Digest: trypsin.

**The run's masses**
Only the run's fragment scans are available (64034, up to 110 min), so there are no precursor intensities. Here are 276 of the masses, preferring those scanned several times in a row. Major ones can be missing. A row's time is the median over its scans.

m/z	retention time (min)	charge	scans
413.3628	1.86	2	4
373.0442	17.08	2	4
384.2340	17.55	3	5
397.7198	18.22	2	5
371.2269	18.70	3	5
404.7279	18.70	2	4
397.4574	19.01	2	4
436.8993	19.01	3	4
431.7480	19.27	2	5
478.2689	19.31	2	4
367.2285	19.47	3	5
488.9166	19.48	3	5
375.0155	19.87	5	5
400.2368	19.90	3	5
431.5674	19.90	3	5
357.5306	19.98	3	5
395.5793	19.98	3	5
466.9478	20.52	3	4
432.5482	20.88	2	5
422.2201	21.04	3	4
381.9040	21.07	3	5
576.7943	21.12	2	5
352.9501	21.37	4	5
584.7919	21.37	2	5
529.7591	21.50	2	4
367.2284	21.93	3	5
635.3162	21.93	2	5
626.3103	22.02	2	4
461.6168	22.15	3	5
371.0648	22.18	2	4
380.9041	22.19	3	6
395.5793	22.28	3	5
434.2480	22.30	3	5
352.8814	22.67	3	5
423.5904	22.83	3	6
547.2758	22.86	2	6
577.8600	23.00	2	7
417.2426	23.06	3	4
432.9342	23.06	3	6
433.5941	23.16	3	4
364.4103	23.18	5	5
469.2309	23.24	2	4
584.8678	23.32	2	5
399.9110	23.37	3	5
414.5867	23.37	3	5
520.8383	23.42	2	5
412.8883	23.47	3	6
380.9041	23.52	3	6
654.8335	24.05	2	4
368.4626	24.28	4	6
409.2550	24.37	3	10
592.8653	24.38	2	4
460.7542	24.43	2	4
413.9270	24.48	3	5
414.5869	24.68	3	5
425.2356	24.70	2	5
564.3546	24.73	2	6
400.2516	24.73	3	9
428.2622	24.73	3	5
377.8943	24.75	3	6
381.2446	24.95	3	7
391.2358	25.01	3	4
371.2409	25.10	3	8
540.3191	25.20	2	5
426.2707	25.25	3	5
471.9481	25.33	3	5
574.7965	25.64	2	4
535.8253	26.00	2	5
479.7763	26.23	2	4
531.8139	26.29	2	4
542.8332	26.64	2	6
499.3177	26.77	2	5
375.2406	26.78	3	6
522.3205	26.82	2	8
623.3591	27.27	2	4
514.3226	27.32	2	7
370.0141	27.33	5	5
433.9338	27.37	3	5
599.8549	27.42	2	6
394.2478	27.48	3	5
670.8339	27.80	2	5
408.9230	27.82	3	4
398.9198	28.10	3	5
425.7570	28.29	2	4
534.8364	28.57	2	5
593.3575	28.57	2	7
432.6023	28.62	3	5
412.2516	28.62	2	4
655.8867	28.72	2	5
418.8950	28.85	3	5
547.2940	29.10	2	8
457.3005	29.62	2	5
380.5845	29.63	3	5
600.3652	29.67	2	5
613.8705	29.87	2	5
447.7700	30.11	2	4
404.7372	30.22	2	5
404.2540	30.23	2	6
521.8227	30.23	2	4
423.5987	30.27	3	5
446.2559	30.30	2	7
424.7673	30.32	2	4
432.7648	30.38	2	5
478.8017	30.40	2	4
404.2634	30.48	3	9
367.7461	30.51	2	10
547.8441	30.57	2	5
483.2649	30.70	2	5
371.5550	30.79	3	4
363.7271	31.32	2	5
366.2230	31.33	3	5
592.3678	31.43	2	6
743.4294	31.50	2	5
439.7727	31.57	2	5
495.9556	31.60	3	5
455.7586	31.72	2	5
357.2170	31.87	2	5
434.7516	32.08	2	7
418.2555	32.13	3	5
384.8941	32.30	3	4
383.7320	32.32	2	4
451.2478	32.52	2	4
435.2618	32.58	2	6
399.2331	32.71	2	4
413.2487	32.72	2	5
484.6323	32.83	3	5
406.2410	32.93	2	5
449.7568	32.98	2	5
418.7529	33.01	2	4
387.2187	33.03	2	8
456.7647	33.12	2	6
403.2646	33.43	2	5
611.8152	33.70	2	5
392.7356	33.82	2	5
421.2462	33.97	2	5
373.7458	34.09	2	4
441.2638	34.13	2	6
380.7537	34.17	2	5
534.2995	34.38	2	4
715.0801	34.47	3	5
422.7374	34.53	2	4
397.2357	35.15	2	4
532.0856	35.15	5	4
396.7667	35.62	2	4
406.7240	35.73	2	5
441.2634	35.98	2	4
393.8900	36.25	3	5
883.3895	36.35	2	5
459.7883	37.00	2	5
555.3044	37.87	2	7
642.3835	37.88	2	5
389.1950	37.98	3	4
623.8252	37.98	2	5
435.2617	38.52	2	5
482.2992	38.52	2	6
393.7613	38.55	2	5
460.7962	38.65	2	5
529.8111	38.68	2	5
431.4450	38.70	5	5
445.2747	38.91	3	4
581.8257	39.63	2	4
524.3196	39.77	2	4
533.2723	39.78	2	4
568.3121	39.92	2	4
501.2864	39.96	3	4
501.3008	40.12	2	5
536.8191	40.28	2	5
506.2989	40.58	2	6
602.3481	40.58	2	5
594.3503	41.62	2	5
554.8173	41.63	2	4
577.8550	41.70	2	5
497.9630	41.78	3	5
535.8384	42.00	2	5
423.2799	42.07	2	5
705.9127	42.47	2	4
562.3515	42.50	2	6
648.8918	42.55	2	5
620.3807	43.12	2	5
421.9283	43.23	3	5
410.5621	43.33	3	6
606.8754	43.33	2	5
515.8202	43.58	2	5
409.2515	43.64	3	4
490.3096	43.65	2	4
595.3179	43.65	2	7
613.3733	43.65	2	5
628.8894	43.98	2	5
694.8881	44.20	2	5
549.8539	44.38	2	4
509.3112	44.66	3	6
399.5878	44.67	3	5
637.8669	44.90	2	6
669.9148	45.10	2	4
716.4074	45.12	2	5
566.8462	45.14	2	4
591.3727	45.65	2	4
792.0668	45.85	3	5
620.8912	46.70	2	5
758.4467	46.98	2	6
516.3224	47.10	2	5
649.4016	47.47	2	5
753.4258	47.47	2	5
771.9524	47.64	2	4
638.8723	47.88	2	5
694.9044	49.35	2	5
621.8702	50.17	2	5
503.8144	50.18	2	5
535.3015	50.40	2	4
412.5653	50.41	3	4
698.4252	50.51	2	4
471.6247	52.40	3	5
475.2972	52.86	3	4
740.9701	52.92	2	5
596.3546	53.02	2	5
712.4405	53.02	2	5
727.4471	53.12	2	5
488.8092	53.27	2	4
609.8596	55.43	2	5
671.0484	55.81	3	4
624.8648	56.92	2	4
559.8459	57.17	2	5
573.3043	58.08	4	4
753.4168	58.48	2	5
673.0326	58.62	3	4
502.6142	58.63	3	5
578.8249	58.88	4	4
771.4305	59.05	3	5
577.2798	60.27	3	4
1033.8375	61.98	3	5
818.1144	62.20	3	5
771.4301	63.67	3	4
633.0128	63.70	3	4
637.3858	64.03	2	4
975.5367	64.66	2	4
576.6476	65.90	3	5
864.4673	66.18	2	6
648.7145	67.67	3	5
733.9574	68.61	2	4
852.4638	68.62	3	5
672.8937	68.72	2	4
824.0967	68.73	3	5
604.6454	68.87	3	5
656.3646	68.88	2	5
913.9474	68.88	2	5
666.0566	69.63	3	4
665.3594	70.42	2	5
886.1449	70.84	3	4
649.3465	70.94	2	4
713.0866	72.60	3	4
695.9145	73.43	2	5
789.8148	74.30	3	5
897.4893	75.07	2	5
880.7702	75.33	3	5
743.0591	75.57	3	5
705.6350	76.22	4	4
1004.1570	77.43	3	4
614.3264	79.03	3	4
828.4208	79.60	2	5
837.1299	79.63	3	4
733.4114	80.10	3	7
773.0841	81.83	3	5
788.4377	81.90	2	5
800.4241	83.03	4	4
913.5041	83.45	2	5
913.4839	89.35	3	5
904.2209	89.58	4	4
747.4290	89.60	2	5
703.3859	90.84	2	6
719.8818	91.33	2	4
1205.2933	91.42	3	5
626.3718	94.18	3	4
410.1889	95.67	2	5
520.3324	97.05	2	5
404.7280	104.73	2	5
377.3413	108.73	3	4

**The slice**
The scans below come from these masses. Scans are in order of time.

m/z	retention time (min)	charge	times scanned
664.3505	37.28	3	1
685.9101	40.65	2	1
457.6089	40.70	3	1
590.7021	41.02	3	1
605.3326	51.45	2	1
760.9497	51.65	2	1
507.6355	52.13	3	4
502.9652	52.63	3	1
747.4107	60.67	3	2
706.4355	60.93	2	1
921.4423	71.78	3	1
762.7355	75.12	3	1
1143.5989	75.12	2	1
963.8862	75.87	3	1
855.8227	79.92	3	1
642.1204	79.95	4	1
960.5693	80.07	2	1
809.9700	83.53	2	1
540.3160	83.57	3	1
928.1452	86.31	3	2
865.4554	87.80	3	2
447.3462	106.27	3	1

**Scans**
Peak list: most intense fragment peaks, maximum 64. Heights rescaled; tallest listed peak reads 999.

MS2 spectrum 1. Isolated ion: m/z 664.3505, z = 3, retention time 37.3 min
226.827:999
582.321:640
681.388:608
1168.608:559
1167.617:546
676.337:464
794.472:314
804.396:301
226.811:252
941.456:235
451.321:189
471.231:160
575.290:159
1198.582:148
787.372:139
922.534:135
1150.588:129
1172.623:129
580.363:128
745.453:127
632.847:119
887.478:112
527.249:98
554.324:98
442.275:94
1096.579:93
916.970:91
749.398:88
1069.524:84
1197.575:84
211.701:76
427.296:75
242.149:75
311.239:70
Fragment matches:
| m/z | ion |
|---|---|
| 242.149 | internal LQ |
| 471.231 | y8 2+ |
| 554.324 | a2 |
| 575.290 | y5 |
| 582.321 | b2 |
| 676.337 | y6 |
| 681.388 | b3 |
| 787.372 | y7-NH3 |
| 794.472 | b4 |
| 804.396 | y7 |
| 922.534 | b5 |
| 941.456 | y8 |
| 1069.524 | y9 |
| 1197.575 | y10 |
First choice: [+304.2071]-NYVLQQHQTAQNSR
Reliability: 99%

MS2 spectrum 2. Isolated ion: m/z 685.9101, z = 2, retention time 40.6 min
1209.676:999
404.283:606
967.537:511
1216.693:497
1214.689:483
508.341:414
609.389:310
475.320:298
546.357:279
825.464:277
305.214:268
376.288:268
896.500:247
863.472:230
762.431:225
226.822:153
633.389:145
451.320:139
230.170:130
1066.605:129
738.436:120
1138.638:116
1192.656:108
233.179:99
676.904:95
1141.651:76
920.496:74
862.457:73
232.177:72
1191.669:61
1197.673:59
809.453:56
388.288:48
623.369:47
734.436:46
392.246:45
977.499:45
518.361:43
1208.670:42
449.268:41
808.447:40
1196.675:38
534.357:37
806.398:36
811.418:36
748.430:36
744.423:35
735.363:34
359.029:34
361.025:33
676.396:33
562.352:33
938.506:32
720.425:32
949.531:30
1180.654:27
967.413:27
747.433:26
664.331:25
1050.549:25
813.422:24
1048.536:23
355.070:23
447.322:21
Fragment matches:
| m/z | ion |
|---|---|
| 305.214 | intact tag |
| 376.288 | a1 |
| 404.283 | b1 |
| 447.322 | a2 |
| 451.320 | y1 |
| 475.320 | b2 |
| 508.341 | y2 |
| 518.361 | a3 |
| 546.357 | b3 |
| 609.389 | y3 |
| 633.389 | b4 |
| 676.904 | precursor-H2O 2+ |
| 720.425 | y4-H2O |
| 734.436 | a5 |
| 738.436 | y4 |
| 744.423 | b5-H2O |
| 762.431 | b5 |
| 825.464 | y5 |
| 863.472 | b6 |
| 896.500 | y6 |
| 920.496 | b7 |
| 949.531 | y7-H2O |
| 967.537 | y7 |
First choice: [+304.2071]-VAASETGK[+304.2071]
Reliability: 99%
Likely interfering peptide: [+304.2071]-SGIGGADGK[+304.2071] [z=2] - b2 449.268, b3 562.352, y3 623.369, b5 676.396, b6 747.433, y6 808.447, b7 862.457

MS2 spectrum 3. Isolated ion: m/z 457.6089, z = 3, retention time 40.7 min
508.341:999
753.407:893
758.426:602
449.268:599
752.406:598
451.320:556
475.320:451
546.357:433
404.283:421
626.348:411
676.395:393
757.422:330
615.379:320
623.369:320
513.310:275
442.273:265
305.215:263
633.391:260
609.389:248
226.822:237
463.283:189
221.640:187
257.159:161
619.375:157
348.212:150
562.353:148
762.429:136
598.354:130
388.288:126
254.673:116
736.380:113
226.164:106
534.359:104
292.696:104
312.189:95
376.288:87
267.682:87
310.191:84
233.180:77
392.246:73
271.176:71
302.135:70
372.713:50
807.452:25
Same neutral mass as scan 2, at another charge and at about the same time. Shared peaks include scan 2's b1, b2, b3, b4, b5, y1, y2 and y3.
Fragment matches:
| m/z | ion |
|---|---|
| 226.164 | y1 2+ |
| 254.673 | y2 2+ |
| 305.215 | intact tag |
| 376.288 | a1 |
| 404.283 | b1 |
| 451.320 | y1 |
| 475.320 | b2 |
| 508.341 | y2 |
| 546.357 | b3 |
| 609.389 | y3 |
| 615.379 | b4-H2O |
| 633.391 | b4 |
| 762.429 | b5 |
| 807.452 | y5-H2O |
First choice: [+304.2071]-VAASETGK[+304.2071]
Reliability: 99%

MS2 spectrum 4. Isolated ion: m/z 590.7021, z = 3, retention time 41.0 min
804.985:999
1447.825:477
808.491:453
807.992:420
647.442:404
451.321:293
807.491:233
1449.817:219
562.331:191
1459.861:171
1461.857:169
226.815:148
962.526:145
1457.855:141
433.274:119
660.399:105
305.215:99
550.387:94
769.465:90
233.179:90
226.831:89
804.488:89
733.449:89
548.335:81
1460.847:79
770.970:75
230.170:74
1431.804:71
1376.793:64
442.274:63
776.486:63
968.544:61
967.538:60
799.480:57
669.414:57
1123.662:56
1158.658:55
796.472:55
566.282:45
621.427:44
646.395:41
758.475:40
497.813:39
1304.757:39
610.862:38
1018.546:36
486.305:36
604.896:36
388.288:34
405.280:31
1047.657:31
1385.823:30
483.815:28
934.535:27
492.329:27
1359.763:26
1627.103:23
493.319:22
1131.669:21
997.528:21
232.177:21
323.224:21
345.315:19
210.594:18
Fragment matches:
| m/z | ion |
|---|---|
| 305.215 | intact tag |
| 405.280 | a1 |
| 433.274 | b1 |
| 451.321 | y1 |
| 497.813 | b3 2+ |
| 550.387 | y2 |
| 562.331 | b4 2+ |
| 604.896 | y5 2+ |
| 610.862 | b5 2+ |
| 647.442 | y3 |
| 660.399 | b6 2+ |
| 669.414 | y6 2+ |
| 758.475 | y4-H2O |
| 776.486 | y4 |
| 1123.662 | b4 |
First choice: [+304.2071]-QEK[+304.2071]EPVK[+304.2071]
Reliability: 99%

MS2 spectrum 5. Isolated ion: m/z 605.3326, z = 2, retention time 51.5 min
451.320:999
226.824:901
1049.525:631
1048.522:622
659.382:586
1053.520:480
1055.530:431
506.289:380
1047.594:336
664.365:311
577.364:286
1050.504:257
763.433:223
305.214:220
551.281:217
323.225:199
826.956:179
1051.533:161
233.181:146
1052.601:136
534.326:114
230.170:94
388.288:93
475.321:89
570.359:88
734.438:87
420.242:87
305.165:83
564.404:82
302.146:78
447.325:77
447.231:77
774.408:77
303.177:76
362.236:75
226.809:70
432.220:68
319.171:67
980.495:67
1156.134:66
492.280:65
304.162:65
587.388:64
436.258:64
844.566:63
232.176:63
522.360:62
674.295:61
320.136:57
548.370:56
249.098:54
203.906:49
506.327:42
Fragment matches:
| m/z | ion |
|---|---|
| 302.146 | y3-NH3 |
| 305.214 | intact tag |
| 319.171 | y3 |
| 436.258 | b1 |
| 447.231 | y4 |
| 551.281 | b2 |
| 659.382 | y6 |
| 664.365 | b3 |
| 763.433 | b4 |
| 774.408 | y7 |
First choice: [+304.2071]-MDLVQSGR
Reliability: 98%

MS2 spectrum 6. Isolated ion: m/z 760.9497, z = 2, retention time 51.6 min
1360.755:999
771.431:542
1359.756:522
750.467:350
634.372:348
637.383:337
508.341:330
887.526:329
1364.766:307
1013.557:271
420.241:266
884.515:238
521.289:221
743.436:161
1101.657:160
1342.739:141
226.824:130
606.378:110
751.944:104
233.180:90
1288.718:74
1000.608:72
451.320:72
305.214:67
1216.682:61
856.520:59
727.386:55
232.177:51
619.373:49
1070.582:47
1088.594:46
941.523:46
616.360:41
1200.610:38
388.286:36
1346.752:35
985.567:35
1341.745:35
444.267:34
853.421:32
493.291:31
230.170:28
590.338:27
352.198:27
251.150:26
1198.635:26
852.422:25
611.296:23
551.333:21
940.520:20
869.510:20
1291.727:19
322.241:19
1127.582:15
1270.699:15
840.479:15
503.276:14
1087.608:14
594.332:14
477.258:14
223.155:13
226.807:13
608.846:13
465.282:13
Fragment matches:
| m/z | ion |
|---|---|
| 223.155 | internal LH-CO |
| 251.150 | internal LH |
| 305.214 | intact tag |
| 352.198 | internal TLH |
| 420.241 | b1 |
| 444.267 | y5 2+ |
| 451.320 | y1 |
| 465.282 | internal TLHL |
| 493.291 | a2 |
| 503.276 | b2-H2O |
| 508.341 | y2 |
| 521.289 | b2 |
| 551.333 | y7 2+ |
| 606.378 | a3 |
| 616.360 | b3-H2O |
| 619.373 | y3-H2O |
| 634.372 | b3 |
| 637.383 | y3 |
| 743.436 | a4 |
| 750.467 | y4 |
| 751.944 | precursor-H2O 2+ |
| 771.431 | b4 |
| 856.520 | a5 |
| 869.510 | y5-H2O |
| 884.515 | b5 |
| 887.526 | y5 |
| 985.567 | a6 |
| 1000.608 | y6 |
| 1013.557 | b6 |
| 1070.582 | b7 |
| 1101.657 | y7 |
First choice: [+304.2071]-DTLHLEGK[+304.2071]
Reliability: 99%

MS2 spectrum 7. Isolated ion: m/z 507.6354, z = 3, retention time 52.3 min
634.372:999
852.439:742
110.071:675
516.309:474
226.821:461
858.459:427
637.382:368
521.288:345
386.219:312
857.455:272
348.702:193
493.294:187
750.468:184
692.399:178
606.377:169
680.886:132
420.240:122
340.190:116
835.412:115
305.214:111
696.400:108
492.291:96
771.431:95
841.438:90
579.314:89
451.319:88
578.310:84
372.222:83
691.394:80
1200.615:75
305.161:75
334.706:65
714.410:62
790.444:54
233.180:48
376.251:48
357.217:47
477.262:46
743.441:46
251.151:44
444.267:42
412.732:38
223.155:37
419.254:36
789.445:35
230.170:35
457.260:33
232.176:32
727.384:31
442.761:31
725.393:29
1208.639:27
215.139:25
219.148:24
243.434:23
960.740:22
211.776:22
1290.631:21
Same neutral mass as scan 6, in a different charge state. The peaks in common include scan 6's b1, b2, b3, b4, y1, y3, y4 and y5 2+.
Fragment matches:
| m/z | ion |
|---|---|
| 110.071 | H immonium |
| 215.139 | internal TL |
| 223.155 | internal LH-CO |
| 251.151 | internal LH |
| 305.214 | intact tag |
| 386.219 | b4 2+ |
| 420.240 | b1 |
| 442.761 | b5 2+ |
| 444.267 | y5 2+ |
| 451.319 | y1 |
| 492.291 | y6-NH3 2+ |
| 493.294 | a2 |
| 521.288 | b2 |
| 606.377 | a3 |
| 634.372 | b3 |
| 637.382 | y3 |
| 750.468 | y4 |
| 771.431 | b4 |
First choice: [+304.2071]-DTLHLEGK[+304.2071]
Reliability: 99%

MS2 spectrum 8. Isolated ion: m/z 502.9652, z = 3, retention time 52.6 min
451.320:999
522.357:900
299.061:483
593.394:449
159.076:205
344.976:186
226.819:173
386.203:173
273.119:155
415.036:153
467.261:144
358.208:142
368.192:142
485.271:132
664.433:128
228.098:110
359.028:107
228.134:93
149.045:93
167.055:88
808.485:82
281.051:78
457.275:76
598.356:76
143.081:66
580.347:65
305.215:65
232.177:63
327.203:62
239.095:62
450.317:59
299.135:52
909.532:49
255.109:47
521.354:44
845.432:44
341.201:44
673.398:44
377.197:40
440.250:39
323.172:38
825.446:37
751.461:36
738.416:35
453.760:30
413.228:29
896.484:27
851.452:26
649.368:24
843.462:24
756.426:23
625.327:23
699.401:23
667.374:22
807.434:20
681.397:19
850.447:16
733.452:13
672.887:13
Fragment matches:
| m/z | ion |
|---|---|
| 143.081 | internal AA |
| 159.076 | b2 |
| 228.134 | internal GGI |
| 255.109 | b4-H2O |
| 273.119 | b4 |
| 305.215 | intact tag |
| 327.203 | internal GGIV |
| 358.208 | a5 |
| 368.192 | b5-H2O |
| 386.203 | b5 |
| 451.320 | y1 |
| 457.275 | a6 |
| 467.261 | b6-H2O |
| 485.271 | b6 |
| 522.357 | y2 |
| 580.347 | b7-H2O |
| 593.394 | y3 |
| 598.356 | b7 |
| 664.433 | y4 |
| 681.397 | b8-H2O |
| 699.401 | b8 |
| 733.452 | y5-H2O |
| 738.416 | b9-H2O |
| 751.461 | y5 |
| 756.426 | b9 |
| 808.485 | y6 |
| 825.446 | b10-H2O |
| 843.462 | b10 |
| 896.484 | b11-H2O |
| 909.532 | y7 |
First choice: SAGGIVLTGSAAAK[+304.2071]
Reliability: 99%

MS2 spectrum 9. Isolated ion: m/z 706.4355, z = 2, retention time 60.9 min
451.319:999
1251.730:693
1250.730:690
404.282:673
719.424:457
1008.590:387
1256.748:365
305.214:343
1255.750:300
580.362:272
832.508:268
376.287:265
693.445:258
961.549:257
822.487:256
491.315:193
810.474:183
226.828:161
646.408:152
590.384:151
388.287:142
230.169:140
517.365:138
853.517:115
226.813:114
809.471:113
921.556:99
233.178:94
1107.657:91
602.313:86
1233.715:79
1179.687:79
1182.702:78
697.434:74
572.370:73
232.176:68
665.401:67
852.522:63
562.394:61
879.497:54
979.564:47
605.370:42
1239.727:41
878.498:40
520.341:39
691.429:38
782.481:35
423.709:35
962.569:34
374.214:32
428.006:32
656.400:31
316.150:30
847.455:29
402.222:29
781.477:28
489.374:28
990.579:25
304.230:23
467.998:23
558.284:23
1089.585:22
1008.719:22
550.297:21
Fragment matches:
| m/z | ion |
|---|---|
| 305.214 | intact tag |
| 316.150 | internal SVE |
| 376.287 | a1 |
| 404.282 | b1 |
| 451.319 | y1 |
| 491.315 | b2 |
| 572.370 | b3-H2O |
| 580.362 | y2 |
| 590.384 | b3 |
| 691.429 | a4 |
| 693.445 | y3 |
| 697.434 | precursor-H2O 2+ |
| 719.424 | b4 |
| 822.487 | y4 |
| 832.508 | b5 |
| 921.556 | y5 |
| 961.549 | b6 |
| 990.579 | y6-H2O |
| 1008.590 | y6 |
First choice: [+304.2071]-VSVELEK[+304.2071]
Reliability: 55%
Alternative assignments: [+304.2071]-VSVEIEK[+304.2071] [30%]

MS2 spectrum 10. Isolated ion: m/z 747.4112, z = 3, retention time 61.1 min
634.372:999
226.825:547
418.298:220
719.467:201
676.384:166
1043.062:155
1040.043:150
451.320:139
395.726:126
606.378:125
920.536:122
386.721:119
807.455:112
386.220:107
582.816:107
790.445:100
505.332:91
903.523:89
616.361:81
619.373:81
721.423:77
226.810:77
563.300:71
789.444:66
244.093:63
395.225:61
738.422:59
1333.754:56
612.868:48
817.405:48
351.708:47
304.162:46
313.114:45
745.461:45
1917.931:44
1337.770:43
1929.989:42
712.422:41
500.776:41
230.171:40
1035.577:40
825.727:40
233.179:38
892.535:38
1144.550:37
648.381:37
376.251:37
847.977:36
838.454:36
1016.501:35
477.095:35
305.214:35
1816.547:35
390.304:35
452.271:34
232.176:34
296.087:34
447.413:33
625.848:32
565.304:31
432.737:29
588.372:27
Fragment matches:
| m/z | ion |
|---|---|
| 304.162 | y2 |
| 305.214 | intact tag |
| 565.304 | b2 |
| 612.868 | b5 2+ |
| 648.381 | b6 2+ |
| 712.422 | b7 2+ |
| 817.405 | y7 |
| 838.454 | y12 2+ |
| 847.977 | b10 2+ |
| 1016.501 | y9 |
| 1144.550 | y10 |
First choice: [+304.2071]-MEK[+304.2071]VQAQAAELEER
Reliability: 90%

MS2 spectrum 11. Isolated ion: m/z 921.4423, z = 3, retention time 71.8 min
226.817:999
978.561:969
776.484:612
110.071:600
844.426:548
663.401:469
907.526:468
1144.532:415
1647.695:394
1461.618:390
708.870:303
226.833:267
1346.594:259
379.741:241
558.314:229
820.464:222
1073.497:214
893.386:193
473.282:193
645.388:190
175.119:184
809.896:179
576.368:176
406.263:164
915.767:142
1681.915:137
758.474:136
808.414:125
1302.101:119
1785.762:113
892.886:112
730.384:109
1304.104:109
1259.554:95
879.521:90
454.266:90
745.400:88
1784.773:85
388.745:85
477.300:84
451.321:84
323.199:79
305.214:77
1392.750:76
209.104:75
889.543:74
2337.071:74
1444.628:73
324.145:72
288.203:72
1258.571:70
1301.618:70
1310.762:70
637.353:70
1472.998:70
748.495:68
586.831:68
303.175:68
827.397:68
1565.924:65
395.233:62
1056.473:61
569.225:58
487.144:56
Fragment matches:
| m/z | ion |
|---|---|
| 110.071 | H immonium |
| 175.119 | y1 |
| 209.104 | internal AH |
| 288.203 | y2 |
| 305.214 | intact tag |
| 324.145 | internal HW |
| 406.263 | b1 |
| 473.282 | y4 |
| 477.300 | b2 |
| 558.314 | b8 2+ |
| 576.368 | b3 |
| 645.388 | b4-H2O |
| 663.401 | b4 |
| 708.870 | b10 2+ |
| 730.384 | y7 |
| 758.474 | b5-H2O |
| 776.484 | b5 |
| 809.896 | b12 2+ |
| 827.397 | y8-NH3 |
| 844.426 | y8 |
| 892.886 | y16 2+ |
| 893.386 | y16 2+ 13C |
| 907.526 | b6 |
| 915.767 | precursor-NH3 3+ |
| 978.561 | b7 |
| 1056.473 | y10-NH3 |
| 1073.497 | y10 |
| 1144.532 | y11 |
| 1259.554 | y12 |
| 1346.594 | y13 |
| 1461.618 | y14 |
| 1647.695 | y15 |
| 1784.773 | y16 |
| 1785.762 | y16 13C |
First choice: [+304.2071]-TAVSLMAHWDSDANDNGAEANLR
Reliability: 99%

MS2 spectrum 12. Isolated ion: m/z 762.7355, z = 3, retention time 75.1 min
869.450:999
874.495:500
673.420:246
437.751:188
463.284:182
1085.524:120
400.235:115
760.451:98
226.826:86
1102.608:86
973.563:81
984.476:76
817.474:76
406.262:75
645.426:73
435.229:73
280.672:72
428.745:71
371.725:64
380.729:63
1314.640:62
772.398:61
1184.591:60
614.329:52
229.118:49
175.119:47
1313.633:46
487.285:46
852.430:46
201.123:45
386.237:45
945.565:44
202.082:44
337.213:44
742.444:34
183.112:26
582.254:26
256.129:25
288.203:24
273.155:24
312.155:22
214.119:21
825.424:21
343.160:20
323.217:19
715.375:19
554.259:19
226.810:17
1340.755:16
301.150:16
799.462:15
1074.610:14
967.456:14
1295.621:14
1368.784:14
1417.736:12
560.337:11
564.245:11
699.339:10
Fragment matches:
| m/z | ion |
|---|---|
| 175.119 | y1 |
| 183.112 | internal LS-H2O |
| 201.123 | internal LS |
| 202.082 | internal SGG |
| 214.119 | internal GGV |
| 229.118 | internal VE |
| 256.129 | internal PGT |
| 288.203 | y2 |
| 301.150 | internal SGGV |
| 343.160 | internal GGVE |
| 406.262 | b1 |
| 435.229 | y7 2+ |
| 463.284 | b2 |
| 560.337 | b3 |
| 582.254 | internal PGTYY |
| 614.329 | y4 |
| 645.426 | a4 |
| 673.420 | b4 |
| 715.375 | y5 |
| 742.444 | b5-H2O |
| 760.451 | b5 |
| 772.398 | y6 |
| 799.462 | b6-H2O |
| 817.474 | b6 |
| 852.430 | y7-NH3 |
| 869.450 | y7 |
| 874.495 | b7 |
| 945.565 | a8 |
| 967.456 | y8-NH3 |
| 973.563 | b8 |
| 984.476 | y8 |
| 1074.610 | a9 |
| 1085.524 | y9 |
| 1102.608 | b9 |
| 1184.591 | y10 |
| 1295.621 | y11-H2O |
| 1313.633 | y11 |
| 1314.640 | y11 13C |
| 1417.736 | b12 |
First choice: [+304.2071]-TGPLSGGVEVTDPGTYYLR
Reliability: 99%

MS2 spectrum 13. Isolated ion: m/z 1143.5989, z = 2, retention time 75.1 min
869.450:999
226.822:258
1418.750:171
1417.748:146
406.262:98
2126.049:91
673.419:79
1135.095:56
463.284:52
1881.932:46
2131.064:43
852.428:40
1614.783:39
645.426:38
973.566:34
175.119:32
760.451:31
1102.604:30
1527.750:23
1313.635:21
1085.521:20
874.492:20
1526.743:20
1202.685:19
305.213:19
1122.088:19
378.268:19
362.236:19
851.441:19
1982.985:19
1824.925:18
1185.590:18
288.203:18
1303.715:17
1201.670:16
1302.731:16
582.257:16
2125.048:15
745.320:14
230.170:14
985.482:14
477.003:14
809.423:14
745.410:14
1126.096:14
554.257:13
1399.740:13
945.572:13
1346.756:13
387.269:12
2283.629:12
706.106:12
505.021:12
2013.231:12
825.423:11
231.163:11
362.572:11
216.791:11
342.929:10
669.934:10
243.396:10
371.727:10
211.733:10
Same neutral mass as scan 12, in a different charge state and at about the same time. The peaks in common include scan 12's b8, b9, b12, y1, y2, y7, y9 and y11.
Fragment matches:
| m/z | ion |
|---|---|
| 175.119 | y1 |
| 288.203 | y2 |
| 305.213 | intact tag |
| 378.268 | a1 |
| 406.262 | b1 |
| 463.284 | b2 |
| 582.257 | internal PGTYY |
| 645.426 | a4 |
| 673.419 | b4 |
| 760.451 | b5 |
| 851.441 | y7-H2O |
| 852.428 | y7-NH3 |
| 869.450 | y7 |
| 874.492 | b7 |
| 945.572 | a8 |
| 973.566 | b8 |
| 1085.521 | y9 |
| 1102.604 | b9 |
| 1135.095 | precursor-NH3 2+ |
| 1201.670 | b10 |
| 1302.731 | b11 |
| 1313.635 | y11 |
| 1399.740 | b12-H2O |
| 1417.748 | b12 |
| 1418.750 | b12 13C |
| 1526.743 | y14 |
| 1527.750 | y14 13C |
First choice: [+304.2071]-TGPLSGGVEVTDPGTYYLR
Reliability: 99%

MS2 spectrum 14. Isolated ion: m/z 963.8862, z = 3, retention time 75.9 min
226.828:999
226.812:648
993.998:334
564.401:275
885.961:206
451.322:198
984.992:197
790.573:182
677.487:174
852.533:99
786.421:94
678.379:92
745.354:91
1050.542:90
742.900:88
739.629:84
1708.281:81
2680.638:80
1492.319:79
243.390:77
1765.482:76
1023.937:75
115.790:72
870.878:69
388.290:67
Fragment matches:
| m/z | ion |
|---|---|
| 451.322 | y1 |
| 564.401 | y2 |
| 677.487 | y3 |
| 678.379 | b6 2+ |
| 742.900 | b7 2+ |
| 786.421 | b8 2+ |
| 790.573 | y4 |
| 885.961 | b10 2+ |
| 984.992 | b12-H2O 2+ |
| 993.998 | b12 2+ |
| 1050.542 | b13 2+ |
First choice: [+304.2071]-EK[+304.2071]TEMQESAQSEILILK[+304.2071]
Reliability: 99%

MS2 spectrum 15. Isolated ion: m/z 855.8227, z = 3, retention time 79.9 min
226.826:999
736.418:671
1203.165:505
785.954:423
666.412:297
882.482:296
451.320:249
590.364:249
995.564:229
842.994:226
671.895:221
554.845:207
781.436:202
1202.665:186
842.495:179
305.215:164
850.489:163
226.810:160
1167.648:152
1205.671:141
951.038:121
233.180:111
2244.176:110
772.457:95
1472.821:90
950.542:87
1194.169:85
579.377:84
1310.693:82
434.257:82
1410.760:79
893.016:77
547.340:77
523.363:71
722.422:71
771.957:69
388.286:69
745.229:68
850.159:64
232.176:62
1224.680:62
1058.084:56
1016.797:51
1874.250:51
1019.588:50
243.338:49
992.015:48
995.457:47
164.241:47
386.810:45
Fragment matches:
| m/z | ion |
|---|---|
| 305.215 | intact tag |
| 434.257 | b1 |
| 451.320 | y1 |
| 547.340 | b2 |
| 554.845 | b4 2+ |
| 579.377 | y2 |
| 590.364 | b5 2+ |
| 666.412 | y3 |
| 671.895 | b6 2+ |
| 736.418 | b7 2+ |
| 781.436 | y4 |
| 785.954 | b8 2+ |
| 842.495 | b9 2+ |
| 842.994 | b9 2+ 13C |
| 882.482 | y5 |
| 893.016 | b10 2+ |
| 995.564 | y6 |
| 1058.084 | b13 2+ |
| 1205.671 | y8-H2O |
First choice: [+304.2071]-EIK[+304.2071]EAYEVLTDSQK[+304.2071]
Reliability: 99%

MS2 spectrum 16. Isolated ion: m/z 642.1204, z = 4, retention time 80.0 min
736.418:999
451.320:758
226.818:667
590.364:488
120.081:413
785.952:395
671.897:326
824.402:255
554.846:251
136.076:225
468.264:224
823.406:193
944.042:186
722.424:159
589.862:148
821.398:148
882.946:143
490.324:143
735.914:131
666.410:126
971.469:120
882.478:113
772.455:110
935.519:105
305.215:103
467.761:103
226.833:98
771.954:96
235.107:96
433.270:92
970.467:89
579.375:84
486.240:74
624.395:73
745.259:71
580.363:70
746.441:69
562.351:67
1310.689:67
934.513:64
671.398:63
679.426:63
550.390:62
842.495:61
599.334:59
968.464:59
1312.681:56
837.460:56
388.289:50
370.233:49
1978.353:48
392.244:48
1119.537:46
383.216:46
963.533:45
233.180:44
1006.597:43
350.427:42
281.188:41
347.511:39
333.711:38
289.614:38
Same neutral mass as scan 15, in a different charge state and at about the same time. The peaks in common include that scan's b6 2+, b7 2+, b8 2+, b9 2+, y1, y2, y3 and y5.
Fragment matches:
| m/z | ion |
|---|---|
| 136.076 | Y immonium |
| 235.107 | internal AY |
| 305.215 | intact tag |
| 333.711 | y3 2+ |
| 451.320 | y1 |
| 490.324 | b3 2+ |
| 554.846 | b4 2+ |
| 562.351 | y2-NH3 |
| 579.375 | y2 |
| 590.364 | b5 2+ |
| 666.410 | y3 |
| 671.897 | b6 2+ |
| 736.418 | b7 2+ |
| 785.952 | b8 2+ |
| 842.495 | b9 2+ |
| 882.478 | y5 |
First choice: [+304.2071]-EIK[+304.2071]EAYEVLTDSQK[+304.2071]
Reliability: 99%

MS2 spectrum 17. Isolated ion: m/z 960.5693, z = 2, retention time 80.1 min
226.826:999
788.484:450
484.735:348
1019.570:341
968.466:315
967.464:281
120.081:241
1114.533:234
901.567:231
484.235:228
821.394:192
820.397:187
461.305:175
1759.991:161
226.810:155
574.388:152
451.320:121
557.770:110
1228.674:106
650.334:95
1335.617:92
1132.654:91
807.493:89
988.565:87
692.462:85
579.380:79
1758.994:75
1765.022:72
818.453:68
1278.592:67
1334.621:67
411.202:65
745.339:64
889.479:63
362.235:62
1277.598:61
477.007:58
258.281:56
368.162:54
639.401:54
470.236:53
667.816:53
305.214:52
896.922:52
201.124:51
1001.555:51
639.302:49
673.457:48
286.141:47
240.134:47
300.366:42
Fragment matches:
| m/z | ion |
|---|---|
| 305.214 | intact tag |
| 362.235 | b1 |
| 451.320 | y1 |
| 461.305 | b2 |
| 574.388 | b3 |
| 579.380 | y2 |
| 673.457 | b4 |
| 692.462 | y3 |
| 788.484 | b5 |
| 807.493 | y4 |
| 901.567 | b6 |
| 1001.555 | y6-H2O |
| 1019.570 | y6 |
| 1132.654 | y7 |
| 1228.674 | b9 |
First choice: [+304.2071]-GVLVDIPDDIQK[+304.2071]
Reliability: 99%

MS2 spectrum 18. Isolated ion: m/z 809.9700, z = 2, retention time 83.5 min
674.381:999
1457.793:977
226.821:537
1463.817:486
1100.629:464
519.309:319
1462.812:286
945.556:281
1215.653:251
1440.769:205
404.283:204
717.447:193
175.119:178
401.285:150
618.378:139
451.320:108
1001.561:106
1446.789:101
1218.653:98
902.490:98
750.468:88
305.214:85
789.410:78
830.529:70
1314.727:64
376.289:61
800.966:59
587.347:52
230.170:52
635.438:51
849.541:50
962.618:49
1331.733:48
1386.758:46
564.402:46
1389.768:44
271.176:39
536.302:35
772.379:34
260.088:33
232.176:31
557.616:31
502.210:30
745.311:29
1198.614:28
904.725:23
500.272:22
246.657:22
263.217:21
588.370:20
Fragment matches:
| m/z | ion |
|---|---|
| 175.119 | y1 |
| 260.088 | internal DSG |
| 271.176 | y2-NH3 |
| 305.214 | intact tag |
| 376.289 | a1 |
| 401.285 | y3 |
| 404.283 | b1 |
| 519.309 | b2 |
| 587.347 | y5 |
| 618.378 | b3 |
| 674.381 | y6 |
| 717.447 | b4 |
| 772.379 | y7-NH3 |
| 789.410 | y7 |
| 800.966 | precursor-H2O 2+ |
| 830.529 | b5 |
| 902.490 | y8 |
| 945.556 | b6 |
| 1001.561 | y9 |
| 1100.629 | y10 |
| 1215.653 | y11 |
| 1218.653 | b9 |
| 1331.733 | b10 |
First choice: [+304.2071]-VDVVLDSGELLR
Reliability: 99%

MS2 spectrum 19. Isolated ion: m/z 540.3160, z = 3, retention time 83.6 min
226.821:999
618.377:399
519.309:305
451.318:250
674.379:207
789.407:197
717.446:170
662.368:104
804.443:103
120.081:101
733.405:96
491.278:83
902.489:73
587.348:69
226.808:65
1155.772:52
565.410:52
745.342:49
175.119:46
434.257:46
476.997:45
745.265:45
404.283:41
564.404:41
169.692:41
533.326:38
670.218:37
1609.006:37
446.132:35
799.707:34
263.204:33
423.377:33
The same neutral mass as scan 18, in a different charge state and at about the same time. The peaks in common include that scan's b2, b3, b4, y1, y5, y6, y7 and y8.
Fragment matches:
| m/z | ion |
|---|---|
| 175.119 | y1 |
| 404.283 | b1 |
| 519.309 | b2 |
| 587.348 | y5 |
| 618.377 | b3 |
| 674.379 | y6 |
| 717.446 | b4 |
| 789.407 | y7 |
| 902.489 | y8 |
First choice: [+304.2071]-VDVVLDSGELLR
Reliability: 99%

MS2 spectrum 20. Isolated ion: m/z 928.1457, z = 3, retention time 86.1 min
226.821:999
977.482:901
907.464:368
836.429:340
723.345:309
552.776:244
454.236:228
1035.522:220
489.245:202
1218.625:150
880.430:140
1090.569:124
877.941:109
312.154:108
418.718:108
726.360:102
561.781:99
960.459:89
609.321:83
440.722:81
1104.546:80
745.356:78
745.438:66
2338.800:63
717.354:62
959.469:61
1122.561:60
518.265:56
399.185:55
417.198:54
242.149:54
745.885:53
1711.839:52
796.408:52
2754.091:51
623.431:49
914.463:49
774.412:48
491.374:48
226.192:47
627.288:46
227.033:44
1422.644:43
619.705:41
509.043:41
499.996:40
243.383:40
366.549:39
Fragment matches:
| m/z | ion |
|---|---|
| 242.149 | internal LQ |
| 417.198 | internal SLDT |
| 440.722 | y8 2+ |
| 489.245 | y9 2+ |
| 627.288 | y5 |
| 723.345 | b4 |
| 726.360 | y6 |
| 836.429 | b5 |
| 880.430 | y8 |
| 907.464 | b6 |
| 959.469 | y9-H2O |
| 960.459 | y9-NH3 |
| 977.482 | y9 |
| 1035.522 | b7 |
| 1090.569 | y10 |
| 1104.546 | b8-H2O |
| 1122.561 | b8 |
| 1218.625 | y11 |
First choice: [+304.2071]-SESDLAQSLDTLQLPPGVTMGYR
Reliability: 99%

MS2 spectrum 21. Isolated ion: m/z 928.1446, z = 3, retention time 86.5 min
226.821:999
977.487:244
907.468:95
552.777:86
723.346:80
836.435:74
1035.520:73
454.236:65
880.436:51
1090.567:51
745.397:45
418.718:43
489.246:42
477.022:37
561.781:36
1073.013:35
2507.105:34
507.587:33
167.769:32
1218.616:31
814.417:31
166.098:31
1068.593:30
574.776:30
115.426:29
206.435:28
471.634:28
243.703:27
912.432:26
The same precursor as scan 20 and at about the same time. The peaks in common include scan 20's b5, b6, b7, y8, y9, y9 2+, y10 and y11.
Fragment matches:
| m/z | ion |
|---|---|
| 489.246 | y9 2+ |
| 723.346 | b4 |
| 836.435 | b5 |
| 880.436 | y8 |
| 907.468 | b6 |
| 977.487 | y9 |
| 1035.520 | b7 |
| 1090.567 | y10 |
| 1218.616 | y11 |
First choice: [+304.2071]-SESDLAQSLDTLQLPPGVTMGYR
Reliability: 90%

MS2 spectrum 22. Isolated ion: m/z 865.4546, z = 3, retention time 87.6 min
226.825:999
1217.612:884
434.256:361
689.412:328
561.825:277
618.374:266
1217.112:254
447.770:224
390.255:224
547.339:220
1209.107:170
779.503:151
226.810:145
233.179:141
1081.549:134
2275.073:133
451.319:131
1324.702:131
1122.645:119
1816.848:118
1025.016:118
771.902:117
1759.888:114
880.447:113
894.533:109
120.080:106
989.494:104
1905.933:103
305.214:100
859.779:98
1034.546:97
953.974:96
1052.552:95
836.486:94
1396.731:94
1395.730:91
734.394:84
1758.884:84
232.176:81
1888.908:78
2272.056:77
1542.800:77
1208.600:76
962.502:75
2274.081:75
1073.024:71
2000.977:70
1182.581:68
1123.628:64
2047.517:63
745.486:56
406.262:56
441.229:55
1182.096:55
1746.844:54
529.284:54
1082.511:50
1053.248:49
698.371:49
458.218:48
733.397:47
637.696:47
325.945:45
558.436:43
Fragment matches:
| m/z | ion |
|---|---|
| 120.080 | F immonium |
| 305.214 | intact tag |
| 390.255 | y4 2+ |
| 406.262 | a1 |
| 434.256 | b1 |
| 447.770 | y5 2+ |
| 451.319 | y1 |
| 547.339 | b2 |
| 561.825 | y7 2+ |
| 618.374 | b3 |
| 689.412 | b4 |
| 698.371 | y10 2+ |
| 771.902 | y11 2+ |
| 779.503 | y4 |
| 836.486 | b5 |
| 859.779 | precursor-NH3 3+ |
| 894.533 | y5 |
| 1034.546 | b7-H2O |
| 1052.552 | b7 |
| 1122.645 | y7 |
| 1182.581 | b8-NH3 |
| 1324.702 | y9 |
| 1395.730 | y10 |
| 1396.731 | y10 13C |
| 1542.800 | y11 |
| 1758.884 | y13 |
| 1759.888 | y13 13C |
| 1888.908 | y14-NH3 |
| 1905.933 | y14 |
First choice: [+304.2071]-ELAAFSQ[+0.9840]FASDLDDATRK[+304.2071]
Reliability: 98%

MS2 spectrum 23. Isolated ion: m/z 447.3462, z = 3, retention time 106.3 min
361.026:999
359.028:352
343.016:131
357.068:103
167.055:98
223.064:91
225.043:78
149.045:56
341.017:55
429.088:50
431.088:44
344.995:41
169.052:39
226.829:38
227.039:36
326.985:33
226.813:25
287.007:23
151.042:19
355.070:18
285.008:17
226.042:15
Fragment matches: none
First choice: unassigned

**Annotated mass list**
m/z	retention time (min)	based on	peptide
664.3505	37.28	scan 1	[+304.2071]-NYVLQQHQTAQNSR
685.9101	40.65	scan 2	[+304.2071]-VAASETGK[+304.2071]
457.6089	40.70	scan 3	[+304.2071]-VAASETGK[+304.2071]
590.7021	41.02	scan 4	[+304.2071]-QEK[+304.2071]EPVK[+304.2071]
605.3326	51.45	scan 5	[+304.2071]-MDLVQSGR
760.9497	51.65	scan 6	[+304.2071]-DTLHLEGK[+304.2071]
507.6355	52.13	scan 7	[+304.2071]-DTLHLEGK[+304.2071]
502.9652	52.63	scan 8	SAGGIVLTGSAAAK[+304.2071]
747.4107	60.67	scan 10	[+304.2071]-MEK[+304.2071]VQAQAAELEER
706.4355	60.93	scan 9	[+304.2071]-VSVELEK[+304.2071] (I or L uncertain)
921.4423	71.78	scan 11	[+304.2071]-TAVSLMAHWDSDANDNGAEANLR
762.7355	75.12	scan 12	[+304.2071]-TGPLSGGVEVTDPGTYYLR
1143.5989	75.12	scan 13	[+304.2071]-TGPLSGGVEVTDPGTYYLR
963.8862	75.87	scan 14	[+304.2071]-EK[+304.2071]TEMQESAQSEILILK[+304.2071]
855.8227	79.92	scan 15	[+304.2071]-EIK[+304.2071]EAYEVLTDSQK[+304.2071]
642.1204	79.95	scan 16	[+304.2071]-EIK[+304.2071]EAYEVLTDSQK[+304.2071]
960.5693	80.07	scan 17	[+304.2071]-GVLVDIPDDIQK[+304.2071]
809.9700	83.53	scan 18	[+304.2071]-VDVVLDSGELLR
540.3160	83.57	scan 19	[+304.2071]-VDVVLDSGELLR
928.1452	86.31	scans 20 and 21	[+304.2071]-SESDLAQSLDTLQLPPGVTMGYR
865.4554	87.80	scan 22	[+304.2071]-ELAAFSQ[+0.9840]FASDLDDATRK[+304.2071]
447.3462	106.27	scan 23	unlabelled